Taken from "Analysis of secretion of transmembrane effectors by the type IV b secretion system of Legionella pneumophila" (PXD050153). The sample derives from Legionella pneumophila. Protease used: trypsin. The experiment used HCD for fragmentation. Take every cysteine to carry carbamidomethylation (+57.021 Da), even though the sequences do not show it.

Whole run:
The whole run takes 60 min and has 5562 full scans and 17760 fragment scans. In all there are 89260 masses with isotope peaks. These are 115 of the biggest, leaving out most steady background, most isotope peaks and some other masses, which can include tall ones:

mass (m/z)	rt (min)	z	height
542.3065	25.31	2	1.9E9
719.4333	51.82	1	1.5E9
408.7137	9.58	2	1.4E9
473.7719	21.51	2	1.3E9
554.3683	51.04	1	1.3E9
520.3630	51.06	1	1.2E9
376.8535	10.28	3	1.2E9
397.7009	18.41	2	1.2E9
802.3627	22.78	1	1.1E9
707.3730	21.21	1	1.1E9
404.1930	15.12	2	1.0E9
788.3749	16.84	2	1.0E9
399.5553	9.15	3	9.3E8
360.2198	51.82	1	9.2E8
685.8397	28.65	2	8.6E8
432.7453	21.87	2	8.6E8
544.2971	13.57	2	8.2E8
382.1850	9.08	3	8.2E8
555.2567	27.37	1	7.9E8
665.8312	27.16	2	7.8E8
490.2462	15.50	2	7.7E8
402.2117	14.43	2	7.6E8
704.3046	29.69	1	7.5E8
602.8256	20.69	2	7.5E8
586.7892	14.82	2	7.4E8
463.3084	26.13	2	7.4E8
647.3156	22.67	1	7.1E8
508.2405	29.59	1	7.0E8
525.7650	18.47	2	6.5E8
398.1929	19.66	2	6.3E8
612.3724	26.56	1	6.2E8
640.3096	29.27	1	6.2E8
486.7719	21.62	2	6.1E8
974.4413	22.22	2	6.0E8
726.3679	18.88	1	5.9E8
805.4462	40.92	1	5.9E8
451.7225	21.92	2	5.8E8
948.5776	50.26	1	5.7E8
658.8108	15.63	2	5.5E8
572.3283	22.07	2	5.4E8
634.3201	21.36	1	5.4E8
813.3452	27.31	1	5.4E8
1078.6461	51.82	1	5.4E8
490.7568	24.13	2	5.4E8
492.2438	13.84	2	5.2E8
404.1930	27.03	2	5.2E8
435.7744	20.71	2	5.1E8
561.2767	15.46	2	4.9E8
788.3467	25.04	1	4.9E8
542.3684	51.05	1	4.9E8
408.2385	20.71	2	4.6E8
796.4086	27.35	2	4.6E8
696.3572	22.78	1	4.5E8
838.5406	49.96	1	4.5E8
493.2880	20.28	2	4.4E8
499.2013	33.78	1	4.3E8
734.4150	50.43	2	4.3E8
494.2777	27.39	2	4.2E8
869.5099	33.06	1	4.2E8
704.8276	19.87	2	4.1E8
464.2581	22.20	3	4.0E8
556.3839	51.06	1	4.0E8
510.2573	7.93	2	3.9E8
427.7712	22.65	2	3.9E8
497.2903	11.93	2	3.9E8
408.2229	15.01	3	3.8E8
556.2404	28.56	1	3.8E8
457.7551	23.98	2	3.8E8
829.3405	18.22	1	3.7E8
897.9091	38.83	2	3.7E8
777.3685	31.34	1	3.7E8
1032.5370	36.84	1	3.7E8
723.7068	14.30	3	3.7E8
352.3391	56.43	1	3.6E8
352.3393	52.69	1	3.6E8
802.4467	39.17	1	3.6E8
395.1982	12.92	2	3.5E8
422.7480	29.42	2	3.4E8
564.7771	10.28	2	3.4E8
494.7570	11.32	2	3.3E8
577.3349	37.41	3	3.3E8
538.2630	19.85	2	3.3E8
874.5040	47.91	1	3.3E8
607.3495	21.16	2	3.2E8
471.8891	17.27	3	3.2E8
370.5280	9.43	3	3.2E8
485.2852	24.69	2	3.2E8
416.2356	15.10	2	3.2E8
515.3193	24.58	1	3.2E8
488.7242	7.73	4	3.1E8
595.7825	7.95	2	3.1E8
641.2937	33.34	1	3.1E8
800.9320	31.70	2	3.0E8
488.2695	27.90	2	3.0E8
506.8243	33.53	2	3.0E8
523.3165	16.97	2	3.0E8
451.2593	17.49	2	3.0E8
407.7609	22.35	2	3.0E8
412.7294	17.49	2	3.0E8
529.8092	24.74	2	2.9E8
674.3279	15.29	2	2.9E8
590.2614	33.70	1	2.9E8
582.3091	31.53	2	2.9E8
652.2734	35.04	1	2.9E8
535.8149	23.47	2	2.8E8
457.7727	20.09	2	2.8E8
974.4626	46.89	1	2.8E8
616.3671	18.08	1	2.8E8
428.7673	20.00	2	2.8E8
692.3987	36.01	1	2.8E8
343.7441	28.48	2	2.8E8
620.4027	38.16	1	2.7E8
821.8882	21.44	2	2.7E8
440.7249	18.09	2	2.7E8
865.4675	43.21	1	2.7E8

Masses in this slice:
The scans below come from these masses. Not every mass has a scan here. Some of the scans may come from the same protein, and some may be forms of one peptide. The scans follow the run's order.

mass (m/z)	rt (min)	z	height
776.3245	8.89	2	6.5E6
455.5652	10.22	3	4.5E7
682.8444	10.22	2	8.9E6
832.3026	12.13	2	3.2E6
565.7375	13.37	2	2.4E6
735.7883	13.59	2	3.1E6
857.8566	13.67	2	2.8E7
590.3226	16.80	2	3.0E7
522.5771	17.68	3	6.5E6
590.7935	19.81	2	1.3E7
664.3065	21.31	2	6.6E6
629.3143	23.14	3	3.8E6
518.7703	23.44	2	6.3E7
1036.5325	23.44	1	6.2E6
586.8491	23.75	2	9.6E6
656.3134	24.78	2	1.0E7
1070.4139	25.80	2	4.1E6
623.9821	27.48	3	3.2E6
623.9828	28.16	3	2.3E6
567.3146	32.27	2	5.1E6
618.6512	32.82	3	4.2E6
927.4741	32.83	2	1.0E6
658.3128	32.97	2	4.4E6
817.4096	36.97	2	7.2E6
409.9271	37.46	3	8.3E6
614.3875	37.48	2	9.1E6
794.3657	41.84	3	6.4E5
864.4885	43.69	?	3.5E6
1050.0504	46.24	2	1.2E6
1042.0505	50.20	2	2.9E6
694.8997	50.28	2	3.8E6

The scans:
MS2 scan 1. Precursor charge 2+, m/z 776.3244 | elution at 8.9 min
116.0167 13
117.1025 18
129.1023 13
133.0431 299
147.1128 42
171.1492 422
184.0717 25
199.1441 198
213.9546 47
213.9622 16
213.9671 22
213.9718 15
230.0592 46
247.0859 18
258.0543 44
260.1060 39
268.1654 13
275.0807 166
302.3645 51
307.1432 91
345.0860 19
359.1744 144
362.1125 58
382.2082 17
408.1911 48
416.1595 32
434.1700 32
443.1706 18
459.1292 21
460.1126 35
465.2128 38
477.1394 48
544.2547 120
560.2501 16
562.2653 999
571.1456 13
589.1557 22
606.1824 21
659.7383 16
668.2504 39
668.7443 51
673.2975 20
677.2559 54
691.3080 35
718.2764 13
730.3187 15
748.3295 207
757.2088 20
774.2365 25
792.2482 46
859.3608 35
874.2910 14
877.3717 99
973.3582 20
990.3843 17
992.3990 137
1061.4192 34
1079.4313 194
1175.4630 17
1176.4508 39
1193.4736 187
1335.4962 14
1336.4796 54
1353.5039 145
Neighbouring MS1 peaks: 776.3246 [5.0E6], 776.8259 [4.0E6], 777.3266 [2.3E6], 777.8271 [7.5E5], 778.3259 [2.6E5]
Putative peptide: VVCNSDEGEPGTCK (confidence 0.99)
Protein: NADH-quinone oxidoreductase subunit F (nuoF, A0AAN5PGK9)
Interpreted peaks: 147.1128 -> y1, 307.1432 -> y2, 408.1911 -> y3, 465.2128 -> y4, 562.2653 -> y5, 691.3080 -> y6, 748.3295 -> y7, 877.3717 -> y8, 992.3990 -> y9, 1079.4313 -> y10, 1193.4736 -> y11, 1353.5039 -> y12, 677.2559 -> y12++, 199.1441 -> b2, 359.1744 -> b3, 560.2501 -> b5, 990.3843 -> b9, 129.1023 -> y1-H2O, 544.2547 -> y5-H2O, 673.2975 -> y6-H2O, 730.3187 -> y7-H2O, 859.3608 -> y8-H2O, 1061.4192 -> y10-H2O, 1175.4630 -> y11-H2O, 1176.4508 -> y11-NH3, 1335.4962 -> y12-H2O, 1336.4796 -> y12-NH3, 668.2504 -> y12-H2O++, 668.7443 -> y12-NH3++, 718.2764 -> y13-NH3++, 973.3582 -> b9-NH3, 171.1492 -> a2, 247.0859 -> internal-CN-CO, 260.1060 -> internal-VC, 275.0807 -> internal-CN, 362.1125 -> internal-CNS, 416.1595 -> internal-PGTC, 477.1394 -> internal-CNSD, 133.0431 -> imm C(cam)

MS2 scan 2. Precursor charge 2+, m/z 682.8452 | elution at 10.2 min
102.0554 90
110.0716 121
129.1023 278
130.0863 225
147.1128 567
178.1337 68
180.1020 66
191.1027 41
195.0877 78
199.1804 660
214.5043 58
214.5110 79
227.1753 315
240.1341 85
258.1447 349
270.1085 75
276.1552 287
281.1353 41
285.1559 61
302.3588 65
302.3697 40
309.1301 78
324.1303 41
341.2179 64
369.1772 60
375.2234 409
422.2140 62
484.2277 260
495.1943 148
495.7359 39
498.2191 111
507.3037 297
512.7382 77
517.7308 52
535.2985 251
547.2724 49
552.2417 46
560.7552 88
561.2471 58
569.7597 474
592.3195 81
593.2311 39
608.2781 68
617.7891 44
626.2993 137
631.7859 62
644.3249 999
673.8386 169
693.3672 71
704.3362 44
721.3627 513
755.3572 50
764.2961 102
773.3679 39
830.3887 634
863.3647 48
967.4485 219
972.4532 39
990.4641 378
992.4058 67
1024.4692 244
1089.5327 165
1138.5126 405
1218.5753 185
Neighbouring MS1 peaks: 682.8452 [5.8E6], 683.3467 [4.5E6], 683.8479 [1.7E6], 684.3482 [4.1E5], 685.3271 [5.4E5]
Putative peptide: IINGHGEPGDVEK (confidence 0.99)
Protein: NADH-quinone oxidoreductase subunit F (nuoF, A0AAN5PGK9)
Interpreted peaks: 147.1128 -> y1, 276.1552 -> y2, 375.2234 -> y3, 547.2724 -> y5, 644.3249 -> y6, 773.3679 -> y7, 830.3887 -> y8, 967.4485 -> y9, 484.2277 -> y9++, 1024.4692 -> y10, 512.7382 -> y10++, 1138.5126 -> y11, 569.7597 -> y11++, 626.2993 -> y12++, 227.1753 -> b2, 341.2179 -> b3, 535.2985 -> b5, 592.3195 -> b6, 721.3627 -> b7, 990.4641 -> b10, 495.7359 -> b10++, 1089.5327 -> b11, 1218.5753 -> b12, 129.1023 -> y1-H2O, 130.0863 -> y1-NH3, 258.1447 -> y2-H2O, 755.3572 -> y7-H2O, 560.7552 -> y11-H2O++, 561.2471 -> y11-NH3++, 617.7891 -> y12-NH3++, 704.3362 -> b7-NH3, 972.4532 -> b10-H2O, 199.1804 -> a2, 507.3037 -> a5, 693.3672 -> a7, 673.8386 -> precursor-H2O++, 195.0877 -> internal-GH, 270.1085 -> internal-PGD, 285.1559 -> internal-ING, 309.1301 -> internal-NGH, 324.1303 -> internal-HGE, 369.1772 -> internal-PGDV, 422.2140 -> internal-INGH, 498.2191 -> internal-PGDVE, 102.0554 -> imm E, 110.0716 -> imm H

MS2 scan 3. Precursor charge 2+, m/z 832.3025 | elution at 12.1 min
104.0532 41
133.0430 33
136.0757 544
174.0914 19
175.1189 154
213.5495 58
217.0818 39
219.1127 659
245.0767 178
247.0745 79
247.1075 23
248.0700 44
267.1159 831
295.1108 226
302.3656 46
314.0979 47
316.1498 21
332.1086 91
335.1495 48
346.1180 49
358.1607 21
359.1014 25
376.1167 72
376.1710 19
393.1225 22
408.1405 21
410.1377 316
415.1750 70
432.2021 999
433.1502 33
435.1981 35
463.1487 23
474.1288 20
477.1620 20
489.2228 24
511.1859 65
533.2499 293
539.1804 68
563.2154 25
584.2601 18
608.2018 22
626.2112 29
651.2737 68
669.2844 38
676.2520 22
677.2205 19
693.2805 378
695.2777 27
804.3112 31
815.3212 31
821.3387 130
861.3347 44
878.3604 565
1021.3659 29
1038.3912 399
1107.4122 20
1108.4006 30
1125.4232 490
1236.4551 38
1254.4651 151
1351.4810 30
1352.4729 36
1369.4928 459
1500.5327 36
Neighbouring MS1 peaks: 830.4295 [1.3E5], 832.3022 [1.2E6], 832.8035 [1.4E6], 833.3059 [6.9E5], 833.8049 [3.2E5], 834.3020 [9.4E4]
Putative peptide: YMDESCGQCTPCR (confidence 0.99)
Protein: NADH-quinone oxidoreductase subunit F (nuoF, A0AAN5PGK9)
Interpreted peaks: 175.1189 -> y1, 335.1495 -> y2, 432.2021 -> y3, 533.2499 -> y4, 693.2805 -> y5, 821.3387 -> y6, 878.3604 -> y7, 1038.3912 -> y8, 1125.4232 -> y9, 563.2154 -> y9++, 1254.4651 -> y10, 1369.4928 -> y11, 1500.5327 -> y12, 295.1108 -> b2, 410.1377 -> b3, 539.1804 -> b4, 626.2112 -> b5, 415.1750 -> y3-NH3, 676.2520 -> y5-NH3, 804.3112 -> y6-NH3, 861.3347 -> y7-NH3, 1021.3659 -> y8-NH3, 511.1859 -> y8-NH3++, 1107.4122 -> y9-H2O, 1108.4006 -> y9-NH3, 1236.4551 -> y10-H2O, 1351.4810 -> y11-H2O, 1352.4729 -> y11-NH3, 608.2018 -> b5-H2O, 267.1159 -> a2, 217.0818 -> internal-ES, 245.0767 -> internal-DE, 247.0745 -> internal-MD, 248.0700 -> internal-SC, 314.0979 -> internal-DES-H2O, 332.1086 -> internal-DES, 346.1180 -> internal-CGQ, 376.1167 -> internal-MDE, 433.1502 -> internal-SCGQ, 463.1487 -> internal-MDES, 104.0532 -> imm M, 133.0430 -> imm C(cam), 136.0757 -> imm Y

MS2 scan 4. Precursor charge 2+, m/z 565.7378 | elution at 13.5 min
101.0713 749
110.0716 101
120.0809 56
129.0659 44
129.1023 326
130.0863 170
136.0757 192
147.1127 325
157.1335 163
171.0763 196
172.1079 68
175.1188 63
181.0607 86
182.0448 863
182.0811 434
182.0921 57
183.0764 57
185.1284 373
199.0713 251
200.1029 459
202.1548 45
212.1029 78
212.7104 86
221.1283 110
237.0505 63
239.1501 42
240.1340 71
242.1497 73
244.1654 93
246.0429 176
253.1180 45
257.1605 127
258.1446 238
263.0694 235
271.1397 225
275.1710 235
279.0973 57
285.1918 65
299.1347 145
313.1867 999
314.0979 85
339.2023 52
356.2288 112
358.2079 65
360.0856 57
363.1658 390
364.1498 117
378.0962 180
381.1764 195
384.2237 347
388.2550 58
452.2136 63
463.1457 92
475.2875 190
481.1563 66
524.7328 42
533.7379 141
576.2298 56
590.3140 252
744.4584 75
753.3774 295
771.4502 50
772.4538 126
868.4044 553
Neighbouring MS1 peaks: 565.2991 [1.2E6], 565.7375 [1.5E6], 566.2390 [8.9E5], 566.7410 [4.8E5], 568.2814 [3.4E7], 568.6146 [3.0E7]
Putative peptide: DM(+15.99)DYDSIQK (confidence 0.99)
Protein: NADH-quinone oxidoreductase subunit F (nuoF, A0AAN5PGK9)
Interpreted peaks: 147.1127 -> y1, 275.1710 -> y2, 388.2550 -> y3, 475.2875 -> y4, 590.3140 -> y5, 753.3774 -> y6, 868.4044 -> y7, 263.0694 -> b2, 378.0962 -> b3, 129.1023 -> y1-H2O, 130.0863 -> y1-NH3, 257.1605 -> y2-H2O, 258.1446 -> y2-NH3, 199.0713 -> b2-CH4SO, 314.0979 -> b3-CH4SO, 360.0856 -> b3-H2O, 533.7379 -> precursor-CH4SO++, 481.1563 -> internal-DYDS, 101.0713 -> imm Q, 136.0757 -> imm Y

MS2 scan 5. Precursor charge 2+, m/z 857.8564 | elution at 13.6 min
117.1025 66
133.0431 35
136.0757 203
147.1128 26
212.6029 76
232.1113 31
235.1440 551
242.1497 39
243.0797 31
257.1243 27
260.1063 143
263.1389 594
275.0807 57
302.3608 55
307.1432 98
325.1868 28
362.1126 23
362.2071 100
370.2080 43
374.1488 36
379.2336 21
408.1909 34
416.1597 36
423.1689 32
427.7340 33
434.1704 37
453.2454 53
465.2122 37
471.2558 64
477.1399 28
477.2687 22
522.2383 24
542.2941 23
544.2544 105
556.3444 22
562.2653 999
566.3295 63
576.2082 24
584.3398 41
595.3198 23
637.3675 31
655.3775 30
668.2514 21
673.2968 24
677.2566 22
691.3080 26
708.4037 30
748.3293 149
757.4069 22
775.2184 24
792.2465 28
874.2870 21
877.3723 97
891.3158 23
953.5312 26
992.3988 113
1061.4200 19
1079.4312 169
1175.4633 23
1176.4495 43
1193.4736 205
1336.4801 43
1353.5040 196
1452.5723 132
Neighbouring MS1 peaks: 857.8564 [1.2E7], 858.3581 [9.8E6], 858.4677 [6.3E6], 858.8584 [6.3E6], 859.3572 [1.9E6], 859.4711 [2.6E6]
Relative to scan 1, this peptide measures about 163.06 Da heavier. The peaks in common include that scan's y6, y7, y8, y9, y10, y11, y12 and y12++. Moved by the same mass: scan 1's b2 to 362.2071 (b3 here), b3 to 522.2383 (b4 here).
Putative peptide: YVVCNSDEGEPGTCK (confidence 0.99)
Protein: NADH-quinone oxidoreductase subunit F (nuoF, A0AAN5PGK9)
Interpreted peaks: 147.1128 -> y1, 307.1432 -> y2, 408.1909 -> y3, 465.2122 -> y4, 562.2653 -> y5, 691.3080 -> y6, 748.3293 -> y7, 877.3723 -> y8, 992.3988 -> y9, 1079.4312 -> y10, 1193.4736 -> y11, 1353.5040 -> y12, 677.2566 -> y12++, 1452.5723 -> y13, 263.1389 -> b2, 362.2071 -> b3, 522.2383 -> b4, 544.2544 -> y5-H2O, 673.2968 -> y6-H2O, 1061.4200 -> y10-H2O, 1175.4633 -> y11-H2O, 1176.4495 -> y11-NH3, 1336.4801 -> y12-NH3, 668.2514 -> y12-H2O++, 235.1440 -> a2, 232.1113 -> internal-VC-CO, 260.1063 -> internal-VC, 275.0807 -> internal-CN, 362.1126 -> internal-CNS, 374.1488 -> internal-VCN, 416.1597 -> internal-PGTC, 477.1399 -> internal-CNSD, 133.0431 -> imm C(cam), 136.0757 -> imm Y

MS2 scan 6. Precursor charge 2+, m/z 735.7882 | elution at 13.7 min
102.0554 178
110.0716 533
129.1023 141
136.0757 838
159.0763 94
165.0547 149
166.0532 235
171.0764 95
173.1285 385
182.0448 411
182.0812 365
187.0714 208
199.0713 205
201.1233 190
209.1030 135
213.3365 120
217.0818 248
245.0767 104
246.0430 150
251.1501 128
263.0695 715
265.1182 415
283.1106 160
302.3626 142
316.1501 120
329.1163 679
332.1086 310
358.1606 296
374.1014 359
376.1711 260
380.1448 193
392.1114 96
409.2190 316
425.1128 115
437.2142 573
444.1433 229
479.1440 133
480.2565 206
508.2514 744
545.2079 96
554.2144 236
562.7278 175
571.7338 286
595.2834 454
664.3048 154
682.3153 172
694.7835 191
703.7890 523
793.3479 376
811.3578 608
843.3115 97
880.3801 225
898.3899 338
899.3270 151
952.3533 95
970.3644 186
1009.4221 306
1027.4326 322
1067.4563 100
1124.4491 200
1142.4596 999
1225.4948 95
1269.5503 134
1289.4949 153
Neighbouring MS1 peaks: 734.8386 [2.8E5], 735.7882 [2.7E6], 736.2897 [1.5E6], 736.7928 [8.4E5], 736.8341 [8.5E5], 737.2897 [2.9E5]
Putative peptide: GELHASSESEDM(+15.99)Y (confidence 0.99)
Protein: Ribosome hibernation promoting factor (hpf, A0A129A307)
Interpreted peaks: 182.0812 -> y1, 329.1163 -> y2, 444.1433 -> y3, 187.0714 -> b2, 437.2142 -> b4, 508.2514 -> b5, 595.2834 -> b6, 682.3153 -> b7, 811.3578 -> b8, 898.3899 -> b9, 1027.4326 -> b10, 1142.4596 -> b11, 571.7338 -> b11++, 1289.4949 -> b12, 265.1182 -> y2-CH4SO, 380.1448 -> y3-CH4SO, 899.3270 -> y8-CH4SO, 970.3644 -> y9-CH4SO, 664.3048 -> b7-H2O, 793.3479 -> b8-H2O, 880.3801 -> b9-H2O, 1009.4221 -> b10-H2O, 1124.4491 -> b11-H2O, 562.7278 -> b11-H2O++, 1225.4948 -> b12-CH4SO, 159.0763 -> a2, 409.2190 -> a4, 480.2565 -> a5, 703.7890 -> precursor-CH4SO++, 199.0713 -> internal-SE-H2O, 209.1030 -> internal-HA, 217.0818 -> internal-SE, 245.0767 -> internal-ED, 251.1501 -> internal-LH, 263.0695 -> internal-DM(+15.99), 332.1086 -> internal-SED, 374.1014 -> internal-EDM(+15.99)-H2O, 392.1114 -> internal-EDM(+15.99), 479.1440 -> internal-SEDM(+15.99), 102.0554 -> imm E, 110.0716 -> imm H, 136.0757 -> imm Y

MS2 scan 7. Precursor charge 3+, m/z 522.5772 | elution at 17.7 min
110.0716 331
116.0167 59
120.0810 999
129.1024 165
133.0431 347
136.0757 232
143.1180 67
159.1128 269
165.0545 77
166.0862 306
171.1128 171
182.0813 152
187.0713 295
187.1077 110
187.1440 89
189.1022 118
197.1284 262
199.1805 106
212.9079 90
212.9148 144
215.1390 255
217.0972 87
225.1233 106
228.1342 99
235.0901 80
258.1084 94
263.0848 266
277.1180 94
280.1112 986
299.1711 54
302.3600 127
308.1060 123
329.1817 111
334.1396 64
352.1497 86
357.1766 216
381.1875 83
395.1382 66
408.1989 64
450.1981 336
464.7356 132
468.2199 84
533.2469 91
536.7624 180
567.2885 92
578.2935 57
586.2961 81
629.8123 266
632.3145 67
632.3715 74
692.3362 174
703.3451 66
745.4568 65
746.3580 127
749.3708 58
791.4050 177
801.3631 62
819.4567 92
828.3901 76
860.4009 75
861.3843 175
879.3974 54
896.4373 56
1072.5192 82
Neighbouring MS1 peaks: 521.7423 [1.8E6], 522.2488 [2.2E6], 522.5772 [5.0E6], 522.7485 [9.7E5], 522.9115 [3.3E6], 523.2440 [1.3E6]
Putative peptide: CFSVSGHVNKPGNY (confidence 0.99)
Protein: NADH-quinone oxidoreductase subunit F (nuoF, A0AAN5PGK9)
Interpreted peaks: 182.0813 -> y1, 450.1981 -> y4, 578.2935 -> y5, 692.3362 -> y6, 791.4050 -> y7, 464.7356 -> y8++, 1072.5192 -> y10, 536.7624 -> y10++, 586.2961 -> y11++, 629.8123 -> y12++, 703.3451 -> y13++, 308.1060 -> b2, 395.1382 -> b3, 133.0431 -> a1, 280.1112 -> a2, 159.1128 -> internal-SV-CO, 187.1077 -> internal-SV, 381.1875 -> internal-VSGH, 408.1989 -> internal-GHVN, 110.0716 -> imm H, 120.0810 -> imm F, 136.0757 -> imm Y

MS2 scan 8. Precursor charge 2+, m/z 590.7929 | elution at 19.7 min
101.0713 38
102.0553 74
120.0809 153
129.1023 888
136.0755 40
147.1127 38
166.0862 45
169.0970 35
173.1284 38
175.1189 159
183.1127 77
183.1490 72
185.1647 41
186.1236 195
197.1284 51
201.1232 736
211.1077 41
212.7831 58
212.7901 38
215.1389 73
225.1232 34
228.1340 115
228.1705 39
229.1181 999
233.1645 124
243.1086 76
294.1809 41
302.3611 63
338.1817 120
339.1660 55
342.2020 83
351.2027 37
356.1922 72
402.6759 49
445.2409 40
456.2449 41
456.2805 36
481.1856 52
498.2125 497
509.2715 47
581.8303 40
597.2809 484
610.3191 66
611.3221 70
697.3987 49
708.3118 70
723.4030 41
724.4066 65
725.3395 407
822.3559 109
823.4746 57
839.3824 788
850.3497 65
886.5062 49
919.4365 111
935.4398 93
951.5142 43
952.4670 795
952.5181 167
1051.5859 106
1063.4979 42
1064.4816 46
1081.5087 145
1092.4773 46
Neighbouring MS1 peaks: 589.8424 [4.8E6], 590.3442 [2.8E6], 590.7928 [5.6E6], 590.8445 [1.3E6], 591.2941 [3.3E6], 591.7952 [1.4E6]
Putative peptide: VELNQVCYR (confidence 0.99)
Protein: NADH-quinone oxidoreductase subunit F (nuoF, A0AAN5PGK9)
Interpreted peaks: 175.1189 -> y1, 338.1817 -> y2, 498.2125 -> y3, 597.2809 -> y4, 725.3395 -> y5, 839.3824 -> y6, 952.4670 -> y7, 1081.5087 -> y8, 229.1181 -> b2, 342.2020 -> b3, 456.2449 -> b4, 481.1856 -> y3-NH3, 708.3118 -> y5-NH3, 822.3559 -> y6-NH3, 935.4398 -> y7-NH3, 1063.4979 -> y8-H2O, 1064.4816 -> y8-NH3, 211.1077 -> b2-H2O, 201.1232 -> a2, 228.1340 -> internal-LN, 243.1086 -> internal-NQ, 356.1922 -> internal-LNQ, 101.0713 -> imm Q, 102.0553 -> imm E, 136.0755 -> imm Y

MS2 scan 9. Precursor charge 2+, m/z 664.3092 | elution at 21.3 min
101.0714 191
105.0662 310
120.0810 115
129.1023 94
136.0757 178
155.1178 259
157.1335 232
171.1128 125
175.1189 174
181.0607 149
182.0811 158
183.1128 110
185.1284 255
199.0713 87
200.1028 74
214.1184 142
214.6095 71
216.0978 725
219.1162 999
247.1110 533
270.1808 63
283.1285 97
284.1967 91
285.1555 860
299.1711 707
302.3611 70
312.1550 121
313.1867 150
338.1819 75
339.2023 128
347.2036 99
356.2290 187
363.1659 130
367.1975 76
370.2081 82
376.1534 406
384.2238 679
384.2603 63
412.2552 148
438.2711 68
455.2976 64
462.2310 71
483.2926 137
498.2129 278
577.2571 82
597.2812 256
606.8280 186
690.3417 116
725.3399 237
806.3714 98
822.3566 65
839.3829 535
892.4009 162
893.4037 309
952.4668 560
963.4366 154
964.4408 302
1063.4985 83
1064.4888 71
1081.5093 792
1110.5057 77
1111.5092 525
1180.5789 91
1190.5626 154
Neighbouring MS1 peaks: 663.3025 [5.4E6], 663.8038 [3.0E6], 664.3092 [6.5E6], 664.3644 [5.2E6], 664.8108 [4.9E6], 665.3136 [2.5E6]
Against scan 8, the neutral mass is about 147.03 Da heavier. The peaks in common include that scan's y1, y2, y3, y4, y5, y6, y7 and y8. Moved by the same mass: that scan's b2 to 376.1534 (b3 here).
Putative peptide: M(+15.99)VELNQVCYR (confidence 0.99)
Protein: NADH-quinone oxidoreductase subunit F (nuoF, A0AAN5PGK9)
Interpreted peaks: 175.1189 -> y1, 338.1819 -> y2, 498.2129 -> y3, 597.2812 -> y4, 725.3399 -> y5, 839.3829 -> y6, 952.4668 -> y7, 1081.5093 -> y8, 1180.5789 -> y9, 247.1110 -> b2, 376.1534 -> b3, 822.3566 -> y6-NH3, 1063.4985 -> y8-H2O, 1064.4888 -> y8-NH3, 183.1128 -> b2-CH4SO, 312.1550 -> b3-CH4SO, 219.1162 -> a2, 101.0714 -> imm Q, 136.0757 -> imm Y

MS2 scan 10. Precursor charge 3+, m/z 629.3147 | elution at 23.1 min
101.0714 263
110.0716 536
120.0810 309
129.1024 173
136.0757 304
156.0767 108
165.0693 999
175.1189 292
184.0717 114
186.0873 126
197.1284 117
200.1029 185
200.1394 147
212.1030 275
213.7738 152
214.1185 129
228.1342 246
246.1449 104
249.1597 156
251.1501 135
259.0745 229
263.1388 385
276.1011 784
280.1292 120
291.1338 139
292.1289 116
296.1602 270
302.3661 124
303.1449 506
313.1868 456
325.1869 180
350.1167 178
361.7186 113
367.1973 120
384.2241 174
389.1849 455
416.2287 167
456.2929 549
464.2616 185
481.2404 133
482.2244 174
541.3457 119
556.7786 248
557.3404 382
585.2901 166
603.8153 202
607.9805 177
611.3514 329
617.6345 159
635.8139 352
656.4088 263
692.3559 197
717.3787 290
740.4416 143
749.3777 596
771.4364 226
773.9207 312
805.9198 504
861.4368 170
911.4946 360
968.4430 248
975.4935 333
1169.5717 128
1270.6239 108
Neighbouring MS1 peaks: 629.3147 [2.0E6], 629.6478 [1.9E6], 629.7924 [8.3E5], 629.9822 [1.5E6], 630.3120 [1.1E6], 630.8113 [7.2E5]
Putative peptide: M(+15.99)QINITGHGM(+15.99)DVTPALR (confidence 0.99)
Protein: Ribosome hibernation promoting factor (hpf, A0A129A307)
Interpreted peaks: 175.1189 -> y1, 456.2929 -> y4, 557.3404 -> y5, 656.4088 -> y6, 771.4364 -> y7, 975.4935 -> y9, 556.7786 -> y10++, 1169.5717 -> y11, 585.2901 -> y11++, 1270.6239 -> y12, 635.8139 -> y12++, 692.3559 -> y13++, 749.3777 -> y14++, 805.9198 -> y15++, 276.1011 -> b2, 389.1849 -> b3, 911.4946 -> y9-CH4SO, 603.8153 -> y12-CH4SO++, 717.3787 -> y14-CH4SO++, 773.9207 -> y15-CH4SO++, 861.4368 -> y16-NH3++, 212.1030 -> b2-CH4SO, 259.0745 -> b2-NH3, 325.1869 -> b3-CH4SO, 607.9805 -> precursor-CH4SO+++, 200.1394 -> internal-IN-CO, 228.1342 -> internal-IN, 101.0714 -> imm Q, 110.0716 -> imm H

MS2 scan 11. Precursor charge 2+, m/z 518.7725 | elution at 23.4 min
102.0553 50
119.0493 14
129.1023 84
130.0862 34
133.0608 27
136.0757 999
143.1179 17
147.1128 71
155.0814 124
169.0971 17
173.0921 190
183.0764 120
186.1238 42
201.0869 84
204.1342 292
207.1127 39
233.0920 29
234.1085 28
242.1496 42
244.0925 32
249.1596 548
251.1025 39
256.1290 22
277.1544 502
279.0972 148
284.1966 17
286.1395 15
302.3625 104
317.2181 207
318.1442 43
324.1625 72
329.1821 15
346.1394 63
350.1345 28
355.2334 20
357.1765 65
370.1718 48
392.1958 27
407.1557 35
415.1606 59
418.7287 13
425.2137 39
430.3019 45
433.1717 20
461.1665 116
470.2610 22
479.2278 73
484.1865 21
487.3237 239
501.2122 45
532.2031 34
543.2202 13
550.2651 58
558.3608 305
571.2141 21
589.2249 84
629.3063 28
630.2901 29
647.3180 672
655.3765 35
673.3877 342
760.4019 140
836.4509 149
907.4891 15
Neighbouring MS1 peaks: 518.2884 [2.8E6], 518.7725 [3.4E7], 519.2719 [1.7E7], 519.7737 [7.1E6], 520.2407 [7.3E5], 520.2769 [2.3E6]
Putative peptide: EAYDAGLLGK (confidence 0.90)
Protein: NADH-quinone oxidoreductase subunit F (nuoF, A0AAN5PGK9)
Interpreted peaks: 147.1128 -> y1, 204.1342 -> y2, 317.2181 -> y3, 430.3019 -> y4, 487.3237 -> y5, 558.3608 -> y6, 673.3877 -> y7, 836.4509 -> y8, 418.7287 -> y8++, 907.4891 -> y9, 201.0869 -> b2, 129.1023 -> y1-H2O, 130.0862 -> y1-NH3, 186.1238 -> y2-H2O, 655.3765 -> y7-H2O, 183.0764 -> b2-H2O, 346.1394 -> b3-H2O, 461.1665 -> b4-H2O, 532.2031 -> b5-H2O, 589.2249 -> b6-H2O, 102.0553 -> a1, 173.0921 -> a2, 242.1496 -> internal-AGL, 244.0925 -> internal-DAG, 251.1025 -> internal-YD-CO, 279.0972 -> internal-YD, 284.1966 -> internal-GLL, 350.1345 -> internal-AYD, 355.2334 -> internal-AGLL, 357.1765 -> internal-DAGL, 407.1557 -> internal-YDAG, 136.0757 -> imm Y

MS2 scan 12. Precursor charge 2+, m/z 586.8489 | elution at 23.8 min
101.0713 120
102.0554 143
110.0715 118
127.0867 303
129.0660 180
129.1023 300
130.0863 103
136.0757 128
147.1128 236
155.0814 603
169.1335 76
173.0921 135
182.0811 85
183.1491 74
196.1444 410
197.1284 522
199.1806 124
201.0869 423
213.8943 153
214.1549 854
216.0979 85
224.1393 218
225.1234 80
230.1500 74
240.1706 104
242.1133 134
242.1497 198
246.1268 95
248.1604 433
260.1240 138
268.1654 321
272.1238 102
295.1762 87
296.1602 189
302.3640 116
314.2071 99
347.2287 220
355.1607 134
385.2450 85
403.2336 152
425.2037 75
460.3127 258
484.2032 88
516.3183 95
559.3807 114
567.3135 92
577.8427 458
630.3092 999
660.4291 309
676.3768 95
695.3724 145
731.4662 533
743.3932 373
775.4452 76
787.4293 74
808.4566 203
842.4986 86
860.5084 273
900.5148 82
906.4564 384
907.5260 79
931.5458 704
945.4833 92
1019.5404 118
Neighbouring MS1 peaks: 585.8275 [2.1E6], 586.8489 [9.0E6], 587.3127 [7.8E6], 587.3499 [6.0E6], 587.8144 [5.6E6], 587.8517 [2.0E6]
Putative peptide: QIAEATVLVTK (confidence 0.99)
Protein: Ribosome hibernation promoting factor (hpf, A0A129A307)
Interpreted peaks: 147.1128 -> y1, 248.1604 -> y2, 347.2287 -> y3, 460.3127 -> y4, 559.3807 -> y5, 660.4291 -> y6, 731.4662 -> y7, 860.5084 -> y8, 931.5458 -> y9, 242.1497 -> b2, 129.1023 -> y1-H2O, 130.0863 -> y1-NH3, 230.1500 -> y2-H2O, 842.4986 -> y8-H2O, 224.1393 -> b2-H2O, 225.1234 -> b2-NH3, 295.1762 -> b3-H2O, 296.1602 -> b3-NH3, 425.2037 -> b4-NH3, 695.3724 -> b7-H2O, 808.4566 -> b8-H2O, 907.5260 -> b9-H2O, 101.0713 -> a1, 214.1549 -> a2, 577.8427 -> precursor-H2O++, 173.0921 -> internal-AT, 201.0869 -> internal-AE, 272.1238 -> internal-AEA, 314.2071 -> internal-TVL, 385.2450 -> internal-ATVL, 102.0554 -> imm E
Likely interfering peptide: GPLYLPEQEK/2 at m/z 587.31, with 155.0814 -> b2, 268.1654 -> b3, 630.3092 -> y5, 743.3932 -> y6, 906.4564 -> y7, 1019.5404 -> y8

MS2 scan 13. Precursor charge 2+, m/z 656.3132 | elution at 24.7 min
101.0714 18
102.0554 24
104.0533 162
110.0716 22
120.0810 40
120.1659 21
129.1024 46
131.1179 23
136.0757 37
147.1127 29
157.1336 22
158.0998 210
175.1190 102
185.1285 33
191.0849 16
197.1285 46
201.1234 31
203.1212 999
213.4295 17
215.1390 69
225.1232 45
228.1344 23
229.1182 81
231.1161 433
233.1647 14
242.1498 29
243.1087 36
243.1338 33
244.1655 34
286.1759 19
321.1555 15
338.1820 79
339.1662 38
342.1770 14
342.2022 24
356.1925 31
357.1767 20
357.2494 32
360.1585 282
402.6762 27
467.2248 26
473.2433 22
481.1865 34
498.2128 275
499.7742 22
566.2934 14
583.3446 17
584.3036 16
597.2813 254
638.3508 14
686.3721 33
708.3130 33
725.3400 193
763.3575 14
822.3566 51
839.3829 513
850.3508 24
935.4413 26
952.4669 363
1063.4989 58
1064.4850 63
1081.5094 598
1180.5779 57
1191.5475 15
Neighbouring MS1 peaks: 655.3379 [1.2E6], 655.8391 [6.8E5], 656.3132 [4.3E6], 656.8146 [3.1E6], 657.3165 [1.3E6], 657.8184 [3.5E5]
Against scan 9, the neutral mass is about 15.99 Da lighter. Shared peaks include that scan's y2, y3, y4, y5, y6, y7, y8 and y9. Moved by the same mass: scan 9's b2 to 231.1161, b3 to 360.1585.
Putative peptide: MVELNQVCYR (confidence 0.99)
Protein: NADH-quinone oxidoreductase subunit F (nuoF, A0AAN5PGK9)
Interpreted peaks: 175.1190 -> y1, 338.1820 -> y2, 498.2128 -> y3, 597.2813 -> y4, 725.3400 -> y5, 839.3829 -> y6, 952.4669 -> y7, 1081.5094 -> y8, 1180.5779 -> y9, 231.1161 -> b2, 360.1585 -> b3, 473.2433 -> b4, 321.1555 -> y2-NH3, 481.1865 -> y3-NH3, 708.3130 -> y5-NH3, 822.3566 -> y6-NH3, 935.4413 -> y7-NH3, 1063.4989 -> y8-H2O, 1064.4850 -> y8-NH3, 203.1212 -> a2, 201.1234 -> internal-VE-CO, 215.1390 -> internal-EL-CO, 225.1232 -> internal-EL-H2O, 228.1344 -> internal-LN, 229.1182 -> internal-VE, 243.1087 -> internal-NQ, 243.1338 -> internal-EL, 339.1662 -> internal-ELN-H2O, 342.1770 -> internal-NQV, 342.2022 -> internal-VEL, 356.1925 -> internal-LNQ, 357.1767 -> internal-ELN, 101.0714 -> imm Q, 102.0554 -> imm E, 104.0533 -> imm M, 136.0757 -> imm Y

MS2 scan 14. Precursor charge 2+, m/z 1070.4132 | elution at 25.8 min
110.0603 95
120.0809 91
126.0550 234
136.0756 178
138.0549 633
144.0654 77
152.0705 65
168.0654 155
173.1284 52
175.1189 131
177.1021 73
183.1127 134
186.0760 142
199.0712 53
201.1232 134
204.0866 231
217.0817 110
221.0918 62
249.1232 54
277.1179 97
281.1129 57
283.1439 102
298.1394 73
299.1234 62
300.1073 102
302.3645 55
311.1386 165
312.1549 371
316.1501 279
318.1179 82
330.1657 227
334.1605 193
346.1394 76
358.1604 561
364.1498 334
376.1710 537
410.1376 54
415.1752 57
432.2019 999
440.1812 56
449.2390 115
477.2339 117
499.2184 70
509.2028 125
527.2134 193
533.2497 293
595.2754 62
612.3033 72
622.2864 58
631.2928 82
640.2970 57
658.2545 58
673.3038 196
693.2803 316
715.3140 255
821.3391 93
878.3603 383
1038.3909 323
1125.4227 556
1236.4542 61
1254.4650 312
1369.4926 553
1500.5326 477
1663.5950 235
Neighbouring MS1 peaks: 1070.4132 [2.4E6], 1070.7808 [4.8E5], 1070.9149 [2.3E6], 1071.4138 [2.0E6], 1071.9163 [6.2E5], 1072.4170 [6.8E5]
Against scan 3, the neutral mass is about 476.22 Da heavier. Shared peaks include scan 3's y5, y6, y7, y8, y9, y10, y11 and y12.
Putative peptide: ISEFYMDESCGQCTPCR (confidence 0.99)
Protein: NADH-quinone oxidoreductase subunit F (nuoF, A0AAN5PGK9)
Interpreted peaks: 175.1189 -> y1, 432.2019 -> y3, 533.2497 -> y4, 693.2803 -> y5, 821.3391 -> y6, 878.3603 -> y7, 1038.3909 -> y8, 1125.4227 -> y9, 1254.4650 -> y10, 1369.4926 -> y11, 1500.5326 -> y12, 1663.5950 -> y13, 201.1232 -> b2, 330.1657 -> b3, 477.2339 -> b4, 640.2970 -> b5, 415.1752 -> y3-NH3, 1236.4542 -> y10-H2O, 183.1127 -> b2-H2O, 312.1549 -> b3-H2O, 622.2864 -> b5-H2O, 173.1284 -> a2, 449.2390 -> a4, 612.3033 -> a5, 199.0712 -> internal-SE-H2O, 217.0817 -> internal-SE, 249.1232 -> internal-EF-CO, 277.1179 -> internal-EF, 283.1439 -> internal-FY-CO, 311.1386 -> internal-FY, 346.1394 -> internal-SEF-H2O, 364.1498 -> internal-SEF, 410.1376 -> internal-YMD, 440.1812 -> internal-EFY, 527.2134 -> internal-SEFY, 120.0809 -> imm F, 136.0756 -> imm Y

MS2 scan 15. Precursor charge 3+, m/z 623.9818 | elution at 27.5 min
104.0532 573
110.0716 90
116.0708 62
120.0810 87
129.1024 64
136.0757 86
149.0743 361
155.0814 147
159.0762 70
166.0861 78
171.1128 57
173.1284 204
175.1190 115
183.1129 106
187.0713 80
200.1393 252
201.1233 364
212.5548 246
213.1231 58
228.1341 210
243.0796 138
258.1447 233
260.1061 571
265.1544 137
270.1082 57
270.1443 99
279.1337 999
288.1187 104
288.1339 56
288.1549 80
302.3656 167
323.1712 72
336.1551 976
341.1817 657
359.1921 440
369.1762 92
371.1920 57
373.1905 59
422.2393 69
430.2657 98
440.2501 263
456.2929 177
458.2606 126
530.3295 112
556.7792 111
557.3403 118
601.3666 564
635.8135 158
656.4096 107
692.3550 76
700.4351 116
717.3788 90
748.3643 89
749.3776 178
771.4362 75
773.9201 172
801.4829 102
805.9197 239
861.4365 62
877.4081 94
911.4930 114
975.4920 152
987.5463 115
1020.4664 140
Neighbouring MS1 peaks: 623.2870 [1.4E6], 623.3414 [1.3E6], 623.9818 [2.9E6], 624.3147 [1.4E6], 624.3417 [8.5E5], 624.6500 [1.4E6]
Against scan 10, the neutral mass is about 16.00 Da lighter. Recurring here: that scan's y6, y7, y9, y10++, y12++, y13++, y14++ and y15++. Moved by the same mass: that scan's b2 to 260.1061, b3 to 373.1905.
Putative peptide: MQINITGHGM(+15.99)DVTPALR (confidence 0.99)
Protein: Ribosome hibernation promoting factor (hpf, A0A129A307)
Interpreted peaks: 175.1190 -> y1, 456.2929 -> y4, 557.3403 -> y5, 656.4096 -> y6, 771.4362 -> y7, 975.4920 -> y9, 556.7792 -> y10++, 635.8135 -> y12++, 692.3550 -> y13++, 749.3776 -> y14++, 805.9197 -> y15++, 260.1061 -> b2, 373.1905 -> b3, 911.4930 -> y9-CH4SO, 717.3788 -> y14-CH4SO++, 773.9201 -> y15-CH4SO++, 861.4365 -> y16-NH3++, 243.0796 -> b2-NH3, 270.1443 -> internal-TPA, 104.0532 -> imm M, 110.0716 -> imm H

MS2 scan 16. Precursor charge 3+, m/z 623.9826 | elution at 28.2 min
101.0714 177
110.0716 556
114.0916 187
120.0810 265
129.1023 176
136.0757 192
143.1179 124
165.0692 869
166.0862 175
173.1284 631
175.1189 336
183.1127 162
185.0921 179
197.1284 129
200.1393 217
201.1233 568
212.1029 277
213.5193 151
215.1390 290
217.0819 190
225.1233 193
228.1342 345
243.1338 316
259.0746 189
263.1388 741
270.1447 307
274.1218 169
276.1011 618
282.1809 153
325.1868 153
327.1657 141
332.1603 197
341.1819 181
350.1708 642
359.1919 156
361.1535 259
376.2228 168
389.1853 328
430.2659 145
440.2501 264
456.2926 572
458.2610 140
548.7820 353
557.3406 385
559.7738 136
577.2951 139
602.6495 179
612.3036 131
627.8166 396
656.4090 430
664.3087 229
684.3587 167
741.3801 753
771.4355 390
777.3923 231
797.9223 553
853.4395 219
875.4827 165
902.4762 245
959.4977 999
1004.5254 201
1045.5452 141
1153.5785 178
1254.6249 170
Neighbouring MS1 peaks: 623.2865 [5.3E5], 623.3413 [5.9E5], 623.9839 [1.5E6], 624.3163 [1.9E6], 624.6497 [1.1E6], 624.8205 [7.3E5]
The same precursor as scan 15. A modification may sit on another residue here, which would move the fragments between the two sites. The peaks in common include scan 15's y1, y4, y5, y6 and y7.
Putative peptide: M(+15.99)QINITGHGMDVTPALR (confidence 0.99)
Protein: Ribosome hibernation promoting factor (hpf, A0A129A307)
Interpreted peaks: 175.1189 -> y1, 456.2926 -> y4, 557.3406 -> y5, 656.4090 -> y6, 771.4355 -> y7, 902.4762 -> y8, 959.4977 -> y9, 548.7820 -> y10++, 1153.5785 -> y11, 577.2951 -> y11++, 1254.6249 -> y12, 627.8166 -> y12++, 684.3587 -> y13++, 741.3801 -> y14++, 797.9223 -> y15++, 276.1011 -> b2, 389.1853 -> b3, 853.4395 -> y16-NH3++, 212.1029 -> b2-CH4SO, 259.0746 -> b2-NH3, 325.1868 -> b3-CH4SO, 602.6495 -> precursor-CH4SO+++, 173.1284 -> internal-VT-CO, 183.1127 -> internal-VT-H2O, 197.1284 -> internal-IT-H2O, 200.1393 -> internal-IN-CO, 201.1233 -> internal-VT, 215.1390 -> internal-IT, 228.1342 -> internal-IN, 270.1447 -> internal-TPA, 282.1809 -> internal-PAL, 101.0714 -> imm Q, 110.0716 -> imm H

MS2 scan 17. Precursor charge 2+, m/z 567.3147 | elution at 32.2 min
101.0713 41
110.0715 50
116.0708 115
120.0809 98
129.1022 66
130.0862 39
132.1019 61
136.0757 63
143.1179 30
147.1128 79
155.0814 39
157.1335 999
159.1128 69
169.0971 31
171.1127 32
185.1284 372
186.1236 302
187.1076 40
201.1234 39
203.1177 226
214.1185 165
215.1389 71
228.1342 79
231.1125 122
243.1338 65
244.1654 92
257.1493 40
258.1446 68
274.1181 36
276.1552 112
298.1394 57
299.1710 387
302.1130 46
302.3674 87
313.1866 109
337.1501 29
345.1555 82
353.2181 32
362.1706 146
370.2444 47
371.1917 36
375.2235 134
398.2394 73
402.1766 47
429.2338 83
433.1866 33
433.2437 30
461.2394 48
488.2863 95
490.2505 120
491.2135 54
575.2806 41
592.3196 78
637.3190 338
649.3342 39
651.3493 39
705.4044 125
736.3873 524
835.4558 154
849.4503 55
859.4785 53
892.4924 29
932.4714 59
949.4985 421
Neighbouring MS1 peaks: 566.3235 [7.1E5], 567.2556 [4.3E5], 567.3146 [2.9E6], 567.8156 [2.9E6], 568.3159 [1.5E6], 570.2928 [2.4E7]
Putative peptide: AINVVFDVEK (confidence 0.99)
Protein: Ribosome hibernation promoting factor (hpf, A0A129A307)
Interpreted peaks: 147.1128 -> y1, 276.1552 -> y2, 375.2235 -> y3, 490.2505 -> y4, 637.3190 -> y5, 736.3873 -> y6, 835.4558 -> y7, 949.4985 -> y8, 185.1284 -> b2, 299.1710 -> b3, 398.2394 -> b4, 129.1022 -> y1-H2O, 130.0862 -> y1-NH3, 258.1446 -> y2-H2O, 932.4714 -> y8-NH3, 157.1335 -> a2, 370.2444 -> a4, 186.1236 -> internal-NV-CO, 214.1185 -> internal-NV, 228.1342 -> internal-IN, 313.1866 -> internal-NVV, 362.1706 -> internal-VFD, 461.2394 -> internal-VVFD, 491.2135 -> internal-FDVE, 120.0809 -> imm F

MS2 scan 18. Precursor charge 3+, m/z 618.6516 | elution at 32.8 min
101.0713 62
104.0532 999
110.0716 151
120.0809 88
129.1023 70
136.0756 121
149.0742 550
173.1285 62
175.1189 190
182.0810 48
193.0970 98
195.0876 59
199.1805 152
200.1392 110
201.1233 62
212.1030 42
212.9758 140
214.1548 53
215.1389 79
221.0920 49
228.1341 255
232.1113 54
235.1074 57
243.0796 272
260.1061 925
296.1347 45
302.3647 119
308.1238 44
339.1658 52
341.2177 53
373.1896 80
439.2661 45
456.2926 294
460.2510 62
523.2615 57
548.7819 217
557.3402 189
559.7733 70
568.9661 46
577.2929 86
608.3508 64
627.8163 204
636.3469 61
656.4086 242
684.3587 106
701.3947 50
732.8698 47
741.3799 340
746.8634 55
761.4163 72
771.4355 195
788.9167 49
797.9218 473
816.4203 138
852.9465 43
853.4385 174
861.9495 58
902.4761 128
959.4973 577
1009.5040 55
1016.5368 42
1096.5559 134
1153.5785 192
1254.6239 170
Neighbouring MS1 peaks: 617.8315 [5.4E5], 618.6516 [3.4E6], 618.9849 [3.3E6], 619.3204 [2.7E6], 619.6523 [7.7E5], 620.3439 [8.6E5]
Compared with scan 15, this peptide measures about 15.99 Da lighter. Recurring here: scan 15's b2, b3, y1, y4, y5, y6 and y7. Moved by the same mass, divided by the ion's charge: scan 15's y9 to 959.4973, y10++ to 548.7819, y12++ to 627.8163, y13++ to 684.3587, y14++ to 741.3799.
Putative peptide: MQINITGHGMDVTPALR (confidence 0.99)
Protein: Ribosome hibernation promoting factor (hpf, A0A129A307)
Interpreted peaks: 175.1189 -> y1, 456.2926 -> y4, 557.3402 -> y5, 656.4086 -> y6, 771.4355 -> y7, 902.4761 -> y8, 959.4973 -> y9, 1096.5559 -> y10, 548.7819 -> y10++, 1153.5785 -> y11, 577.2929 -> y11++, 1254.6239 -> y12, 627.8163 -> y12++, 684.3587 -> y13++, 741.3799 -> y14++, 797.9218 -> y15++, 861.9495 -> y16++, 260.1061 -> b2, 373.1896 -> b3, 439.2661 -> y4-NH3, 732.8698 -> y14-NH3++, 788.9167 -> y15-H2O++, 852.9465 -> y16-H2O++, 853.4385 -> y16-NH3++, 243.0796 -> b2-NH3, 232.1113 -> a2, 173.1285 -> internal-VT-CO, 195.0876 -> internal-GH, 200.1392 -> internal-IN-CO, 201.1233 -> internal-VT, 215.1389 -> internal-IT, 228.1341 -> internal-IN, 296.1347 -> internal-TGH, 341.2177 -> internal-INI, 101.0713 -> imm Q, 104.0532 -> imm M, 110.0716 -> imm H

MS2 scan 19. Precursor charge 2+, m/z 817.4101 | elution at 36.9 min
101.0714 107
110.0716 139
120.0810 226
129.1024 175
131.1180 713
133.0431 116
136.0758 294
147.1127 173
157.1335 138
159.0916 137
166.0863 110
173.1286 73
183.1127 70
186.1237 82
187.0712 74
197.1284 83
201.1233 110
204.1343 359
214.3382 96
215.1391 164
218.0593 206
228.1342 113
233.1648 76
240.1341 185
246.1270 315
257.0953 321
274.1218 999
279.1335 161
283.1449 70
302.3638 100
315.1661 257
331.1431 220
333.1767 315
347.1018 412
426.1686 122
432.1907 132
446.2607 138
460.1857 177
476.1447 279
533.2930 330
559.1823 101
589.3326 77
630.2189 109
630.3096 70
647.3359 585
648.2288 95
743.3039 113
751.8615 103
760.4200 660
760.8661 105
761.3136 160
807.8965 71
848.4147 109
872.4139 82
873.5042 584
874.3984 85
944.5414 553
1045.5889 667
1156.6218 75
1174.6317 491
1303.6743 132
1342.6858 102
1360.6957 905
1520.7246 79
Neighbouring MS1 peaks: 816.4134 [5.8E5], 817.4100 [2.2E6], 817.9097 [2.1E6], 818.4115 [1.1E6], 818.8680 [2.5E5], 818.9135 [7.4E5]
Putative peptide: ICGEETALLNSIEGK (confidence 0.99)
Protein: NADH-quinone oxidoreductase subunit F (nuoF, A0AAN5PGK9)
Interpreted peaks: 147.1127 -> y1, 204.1343 -> y2, 333.1767 -> y3, 446.2607 -> y4, 533.2930 -> y5, 647.3359 -> y6, 760.4200 -> y7, 873.5042 -> y8, 944.5414 -> y9, 1045.5889 -> y10, 1174.6317 -> y11, 1303.6743 -> y12, 1360.6957 -> y13, 1520.7246 -> y14, 760.8661 -> y14++, 274.1218 -> b2, 331.1431 -> b3, 460.1857 -> b4, 761.3136 -> b7, 874.3984 -> b8, 129.1024 -> y1-H2O, 186.1237 -> y2-H2O, 315.1661 -> y3-H2O, 630.3096 -> y6-NH3, 1156.6218 -> y11-H2O, 1342.6858 -> y13-H2O, 751.8615 -> y14-H2O++, 743.3039 -> b7-H2O, 246.1270 -> a2, 432.1907 -> a4, 173.1286 -> internal-SI-CO, 183.1127 -> internal-SI-H2O, 187.0712 -> internal-GE, 201.1233 -> internal-SI, 218.0593 -> internal-CG, 228.1342 -> internal-LN, 347.1018 -> internal-CGE, 476.1447 -> internal-CGEE, 133.0431 -> imm C(cam)

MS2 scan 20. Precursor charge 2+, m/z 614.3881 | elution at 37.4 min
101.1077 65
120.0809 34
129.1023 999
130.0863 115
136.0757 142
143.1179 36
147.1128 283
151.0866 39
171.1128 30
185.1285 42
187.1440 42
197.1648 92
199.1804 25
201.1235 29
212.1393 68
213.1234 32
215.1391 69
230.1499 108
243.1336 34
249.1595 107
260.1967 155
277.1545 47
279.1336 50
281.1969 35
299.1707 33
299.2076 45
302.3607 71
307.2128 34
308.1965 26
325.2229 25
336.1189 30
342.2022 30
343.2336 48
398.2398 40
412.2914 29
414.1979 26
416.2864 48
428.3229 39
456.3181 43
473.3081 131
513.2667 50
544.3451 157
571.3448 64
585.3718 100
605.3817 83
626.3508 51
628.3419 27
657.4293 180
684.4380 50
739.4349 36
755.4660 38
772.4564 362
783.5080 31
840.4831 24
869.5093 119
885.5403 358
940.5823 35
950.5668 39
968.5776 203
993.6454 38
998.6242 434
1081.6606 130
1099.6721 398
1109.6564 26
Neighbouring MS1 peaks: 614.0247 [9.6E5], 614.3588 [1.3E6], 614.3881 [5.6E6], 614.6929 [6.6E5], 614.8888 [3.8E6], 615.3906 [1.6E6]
Putative peptide: KTLLDLAGGVIK (confidence 0.99)
Protein: NADH-quinone oxidoreductase subunit F (nuoF, A0AAN5PGK9)
Interpreted peaks: 147.1128 -> y1, 260.1967 -> y2, 416.2864 -> y4, 473.3081 -> y5, 544.3451 -> y6, 657.4293 -> y7, 772.4564 -> y8, 885.5403 -> y9, 998.6242 -> y10, 1099.6721 -> y11, 230.1499 -> b2, 343.2336 -> b3, 456.3181 -> b4, 571.3448 -> b5, 755.4660 -> b7, 869.5093 -> b9, 968.5776 -> b10, 1081.6606 -> b11, 129.1023 -> y1-H2O, 130.0863 -> y1-NH3, 212.1393 -> b2-H2O, 213.1234 -> b2-NH3, 325.2229 -> b3-H2O, 950.5668 -> b10-H2O, 101.1077 -> a1, 428.3229 -> a4, 940.5823 -> a10, 605.3817 -> precursor-H2O++, 185.1285 -> internal-LA, 187.1440 -> internal-TL-CO, 215.1391 -> internal-TL, 299.1707 -> internal-LAGG, 342.2022 -> internal-LLD

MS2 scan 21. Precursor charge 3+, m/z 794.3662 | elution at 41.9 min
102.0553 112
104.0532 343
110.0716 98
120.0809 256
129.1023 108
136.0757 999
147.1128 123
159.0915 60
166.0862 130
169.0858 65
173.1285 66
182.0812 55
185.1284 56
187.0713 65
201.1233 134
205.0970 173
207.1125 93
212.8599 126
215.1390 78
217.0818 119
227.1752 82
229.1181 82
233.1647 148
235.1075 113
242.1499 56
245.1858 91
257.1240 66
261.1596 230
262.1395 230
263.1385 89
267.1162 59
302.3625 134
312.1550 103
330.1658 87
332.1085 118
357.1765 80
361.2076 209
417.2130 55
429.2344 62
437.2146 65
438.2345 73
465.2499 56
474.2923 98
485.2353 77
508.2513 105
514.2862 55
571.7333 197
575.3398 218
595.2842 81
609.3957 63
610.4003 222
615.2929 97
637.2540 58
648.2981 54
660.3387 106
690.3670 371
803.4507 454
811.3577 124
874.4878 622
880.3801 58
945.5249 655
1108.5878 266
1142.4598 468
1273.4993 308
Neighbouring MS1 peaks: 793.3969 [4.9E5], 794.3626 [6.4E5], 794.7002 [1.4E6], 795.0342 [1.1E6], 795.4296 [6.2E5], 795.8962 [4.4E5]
Compared with scan 6, this peptide measures about 910.51 Da heavier. Recurring here: that scan's b2, b4, b5, b6, b8, b11 and b11++.
Putative peptide: GELHASSESEDMYAAIDTLVDK (confidence 0.99)
Protein: Ribosome hibernation promoting factor (hpf, A0A129A307)
Interpreted peaks: 147.1128 -> y1, 262.1395 -> y2, 361.2076 -> y3, 474.2923 -> y4, 575.3398 -> y5, 690.3670 -> y6, 803.4507 -> y7, 874.4878 -> y8, 945.5249 -> y9, 1108.5878 -> y10, 187.0713 -> b2, 437.2146 -> b4, 508.2513 -> b5, 595.2842 -> b6, 811.3577 -> b8, 1142.4598 -> b11, 571.7333 -> b11++, 1273.4993 -> b12, 637.2540 -> b12++, 129.1023 -> y1-H2O, 429.2344 -> y8-NH3++, 880.3801 -> b9-H2O, 185.1284 -> internal-AI, 201.1233 -> internal-ID-CO, 207.1125 -> internal-YA-CO, 215.1390 -> internal-TL, 217.0818 -> internal-SE, 229.1181 -> internal-ID, 235.1075 -> internal-YA, 312.1550 -> internal-IDT-H2O, 330.1658 -> internal-IDT, 332.1085 -> internal-SED, 102.0553 -> imm E, 104.0532 -> imm M, 110.0716 -> imm H, 136.0757 -> imm Y

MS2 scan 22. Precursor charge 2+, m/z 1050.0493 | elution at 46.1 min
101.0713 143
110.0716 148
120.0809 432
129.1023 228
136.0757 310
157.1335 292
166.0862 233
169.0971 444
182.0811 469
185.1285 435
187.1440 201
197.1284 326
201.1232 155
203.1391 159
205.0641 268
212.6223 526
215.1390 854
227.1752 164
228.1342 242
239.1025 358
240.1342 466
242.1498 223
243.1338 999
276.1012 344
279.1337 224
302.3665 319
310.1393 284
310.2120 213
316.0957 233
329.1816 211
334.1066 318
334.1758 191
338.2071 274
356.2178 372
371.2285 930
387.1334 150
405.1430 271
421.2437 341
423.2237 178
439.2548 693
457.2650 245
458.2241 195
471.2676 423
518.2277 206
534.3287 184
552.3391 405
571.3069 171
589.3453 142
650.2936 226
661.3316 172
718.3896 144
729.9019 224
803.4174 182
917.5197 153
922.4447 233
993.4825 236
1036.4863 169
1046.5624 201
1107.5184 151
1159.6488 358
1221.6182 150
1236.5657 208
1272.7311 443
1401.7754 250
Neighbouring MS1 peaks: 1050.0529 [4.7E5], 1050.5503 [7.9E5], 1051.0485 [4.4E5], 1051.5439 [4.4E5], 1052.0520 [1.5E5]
Putative peptide: EILTLNPHQLIEGM(+15.99)AIAGY (confidence 0.99)
Protein: NADH-quinone oxidoreductase subunit F (nuoF, A0AAN5PGK9)
Interpreted peaks: 182.0811 -> y1, 239.1025 -> y2, 310.1393 -> y3, 423.2237 -> y4, 243.1338 -> b2, 356.2178 -> b3, 457.2650 -> b4, 1046.5624 -> b9, 1159.6488 -> b10, 1272.7311 -> b11, 1401.7754 -> b12, 729.9019 -> b13++, 803.4174 -> b14++, 338.2071 -> b3-H2O, 439.2548 -> b4-H2O, 552.3391 -> b5-H2O, 215.1390 -> a2, 242.1498 -> internal-IAG, 276.1012 -> internal-GM(+15.99)A, 316.0957 -> internal-EGM(+15.99)-H2O, 329.1816 -> internal-TLN, 334.1066 -> internal-EGM(+15.99), 405.1430 -> internal-EGM(+15.99)A, 589.3453 -> internal-PHQLI, 718.3896 -> internal-PHQLIE, 101.0713 -> imm Q, 110.0716 -> imm H, 136.0757 -> imm Y

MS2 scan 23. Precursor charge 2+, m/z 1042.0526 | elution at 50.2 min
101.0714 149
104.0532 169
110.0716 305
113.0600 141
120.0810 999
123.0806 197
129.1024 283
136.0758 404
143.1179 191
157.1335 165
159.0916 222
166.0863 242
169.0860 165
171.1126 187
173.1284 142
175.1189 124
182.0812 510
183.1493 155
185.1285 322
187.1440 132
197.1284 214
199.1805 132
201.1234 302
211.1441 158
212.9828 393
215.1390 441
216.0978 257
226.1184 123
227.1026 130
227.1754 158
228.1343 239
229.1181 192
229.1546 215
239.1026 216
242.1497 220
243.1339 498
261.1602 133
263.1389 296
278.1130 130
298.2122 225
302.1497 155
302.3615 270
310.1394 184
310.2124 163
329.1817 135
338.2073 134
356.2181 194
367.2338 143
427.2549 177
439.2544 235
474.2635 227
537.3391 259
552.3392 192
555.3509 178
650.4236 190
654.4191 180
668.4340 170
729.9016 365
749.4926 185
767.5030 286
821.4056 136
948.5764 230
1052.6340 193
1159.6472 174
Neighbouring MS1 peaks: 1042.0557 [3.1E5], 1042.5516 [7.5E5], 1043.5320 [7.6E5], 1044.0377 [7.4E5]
Relative to scan 22, the neutral mass is about 15.99 Da lighter. Shared peaks include that scan's b2, b3, b10, b13++, y1, y2 and y3.
Putative peptide: EILTLNPHQLIEGMAIAGY (confidence 0.85)
Protein: NADH-quinone oxidoreductase subunit F (nuoF, A0AAN5PGK9)
Interpreted peaks: 182.0812 -> y1, 239.1026 -> y2, 310.1394 -> y3, 243.1339 -> b2, 356.2181 -> b3, 1159.6472 -> b10, 729.9016 -> b13++, 338.2073 -> b3-H2O, 439.2544 -> b4-H2O, 552.3392 -> b5-H2O, 215.1390 -> a2, 242.1497 -> internal-IAG, 329.1817 -> internal-TLN, 101.0714 -> imm Q, 104.0532 -> imm M, 110.0716 -> imm H, 136.0758 -> imm Y

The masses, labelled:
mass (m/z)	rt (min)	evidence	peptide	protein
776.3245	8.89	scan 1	VVCNSDEGEPGTCK	nuoF
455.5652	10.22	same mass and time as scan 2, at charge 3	IINGHGEPGDVEK	nuoF
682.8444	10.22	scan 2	IINGHGEPGDVEK	nuoF
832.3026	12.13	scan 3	YMDESCGQCTPCR	nuoF
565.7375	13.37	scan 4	DM(+15.99)DYDSIQK	nuoF
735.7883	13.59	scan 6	GELHASSESEDM(+15.99)Y	hpf
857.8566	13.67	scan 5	YVVCNSDEGEPGTCK	nuoF
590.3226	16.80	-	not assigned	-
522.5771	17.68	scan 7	CFSVSGHVNKPGNY	nuoF
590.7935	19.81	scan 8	VELNQVCYR	nuoF
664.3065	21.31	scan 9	M(+15.99)VELNQVCYR	nuoF
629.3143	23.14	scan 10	M(+15.99)QINITGHGM(+15.99)DVTPALR	hpf
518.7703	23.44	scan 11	EAYDAGLLGK	nuoF
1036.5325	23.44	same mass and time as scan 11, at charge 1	EAYDAGLLGK	nuoF
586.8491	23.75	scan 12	QIAEATVLVTK	hpf
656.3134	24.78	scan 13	MVELNQVCYR	nuoF
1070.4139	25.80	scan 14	ISEFYMDESCGQCTPCR	nuoF
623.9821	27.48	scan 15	MQINITGHGM(+15.99)DVTPALR	hpf
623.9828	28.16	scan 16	M(+15.99)QINITGHGMDVTPALR	hpf
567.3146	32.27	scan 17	AINVVFDVEK	hpf
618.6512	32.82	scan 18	MQINITGHGMDVTPALR	hpf
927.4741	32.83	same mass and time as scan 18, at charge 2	MQINITGHGMDVTPALR	hpf
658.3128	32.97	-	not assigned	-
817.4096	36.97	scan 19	ICGEETALLNSIEGK	nuoF
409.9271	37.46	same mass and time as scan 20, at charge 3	KTLLDLAGGVIK	nuoF
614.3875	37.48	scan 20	KTLLDLAGGVIK	nuoF
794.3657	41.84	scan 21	GELHASSESEDMYAAIDTLVDK	hpf
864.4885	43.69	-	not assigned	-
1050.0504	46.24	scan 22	EILTLNPHQLIEGM(+15.99)AIAGY	nuoF
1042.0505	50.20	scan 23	EILTLNPHQLIEGMAIAGY	nuoF
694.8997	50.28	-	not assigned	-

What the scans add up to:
- Scans 1, 2, 3, 4, 5, 7, 8, 9, 11, 13, 14, 19, 20, 22 and 23: 13 peptides of NADH-quinone oxidoreductase subunit F (nuoF, A0AAN5PGK9). These scans cover residues 4-13, 83-97, 100-118, 146-155, 176-190, 246-259, 268-279, 305-313, 339-355 and 368-380 of its 428 residues.
- Scans 6, 10, 12, 15, 16, 17, 18 and 21: 5 peptides of Ribosome hibernation promoting factor (hpf, A0A129A307). These scans cover residues 1-17, 36-45 and 48-80 of its 99 residues.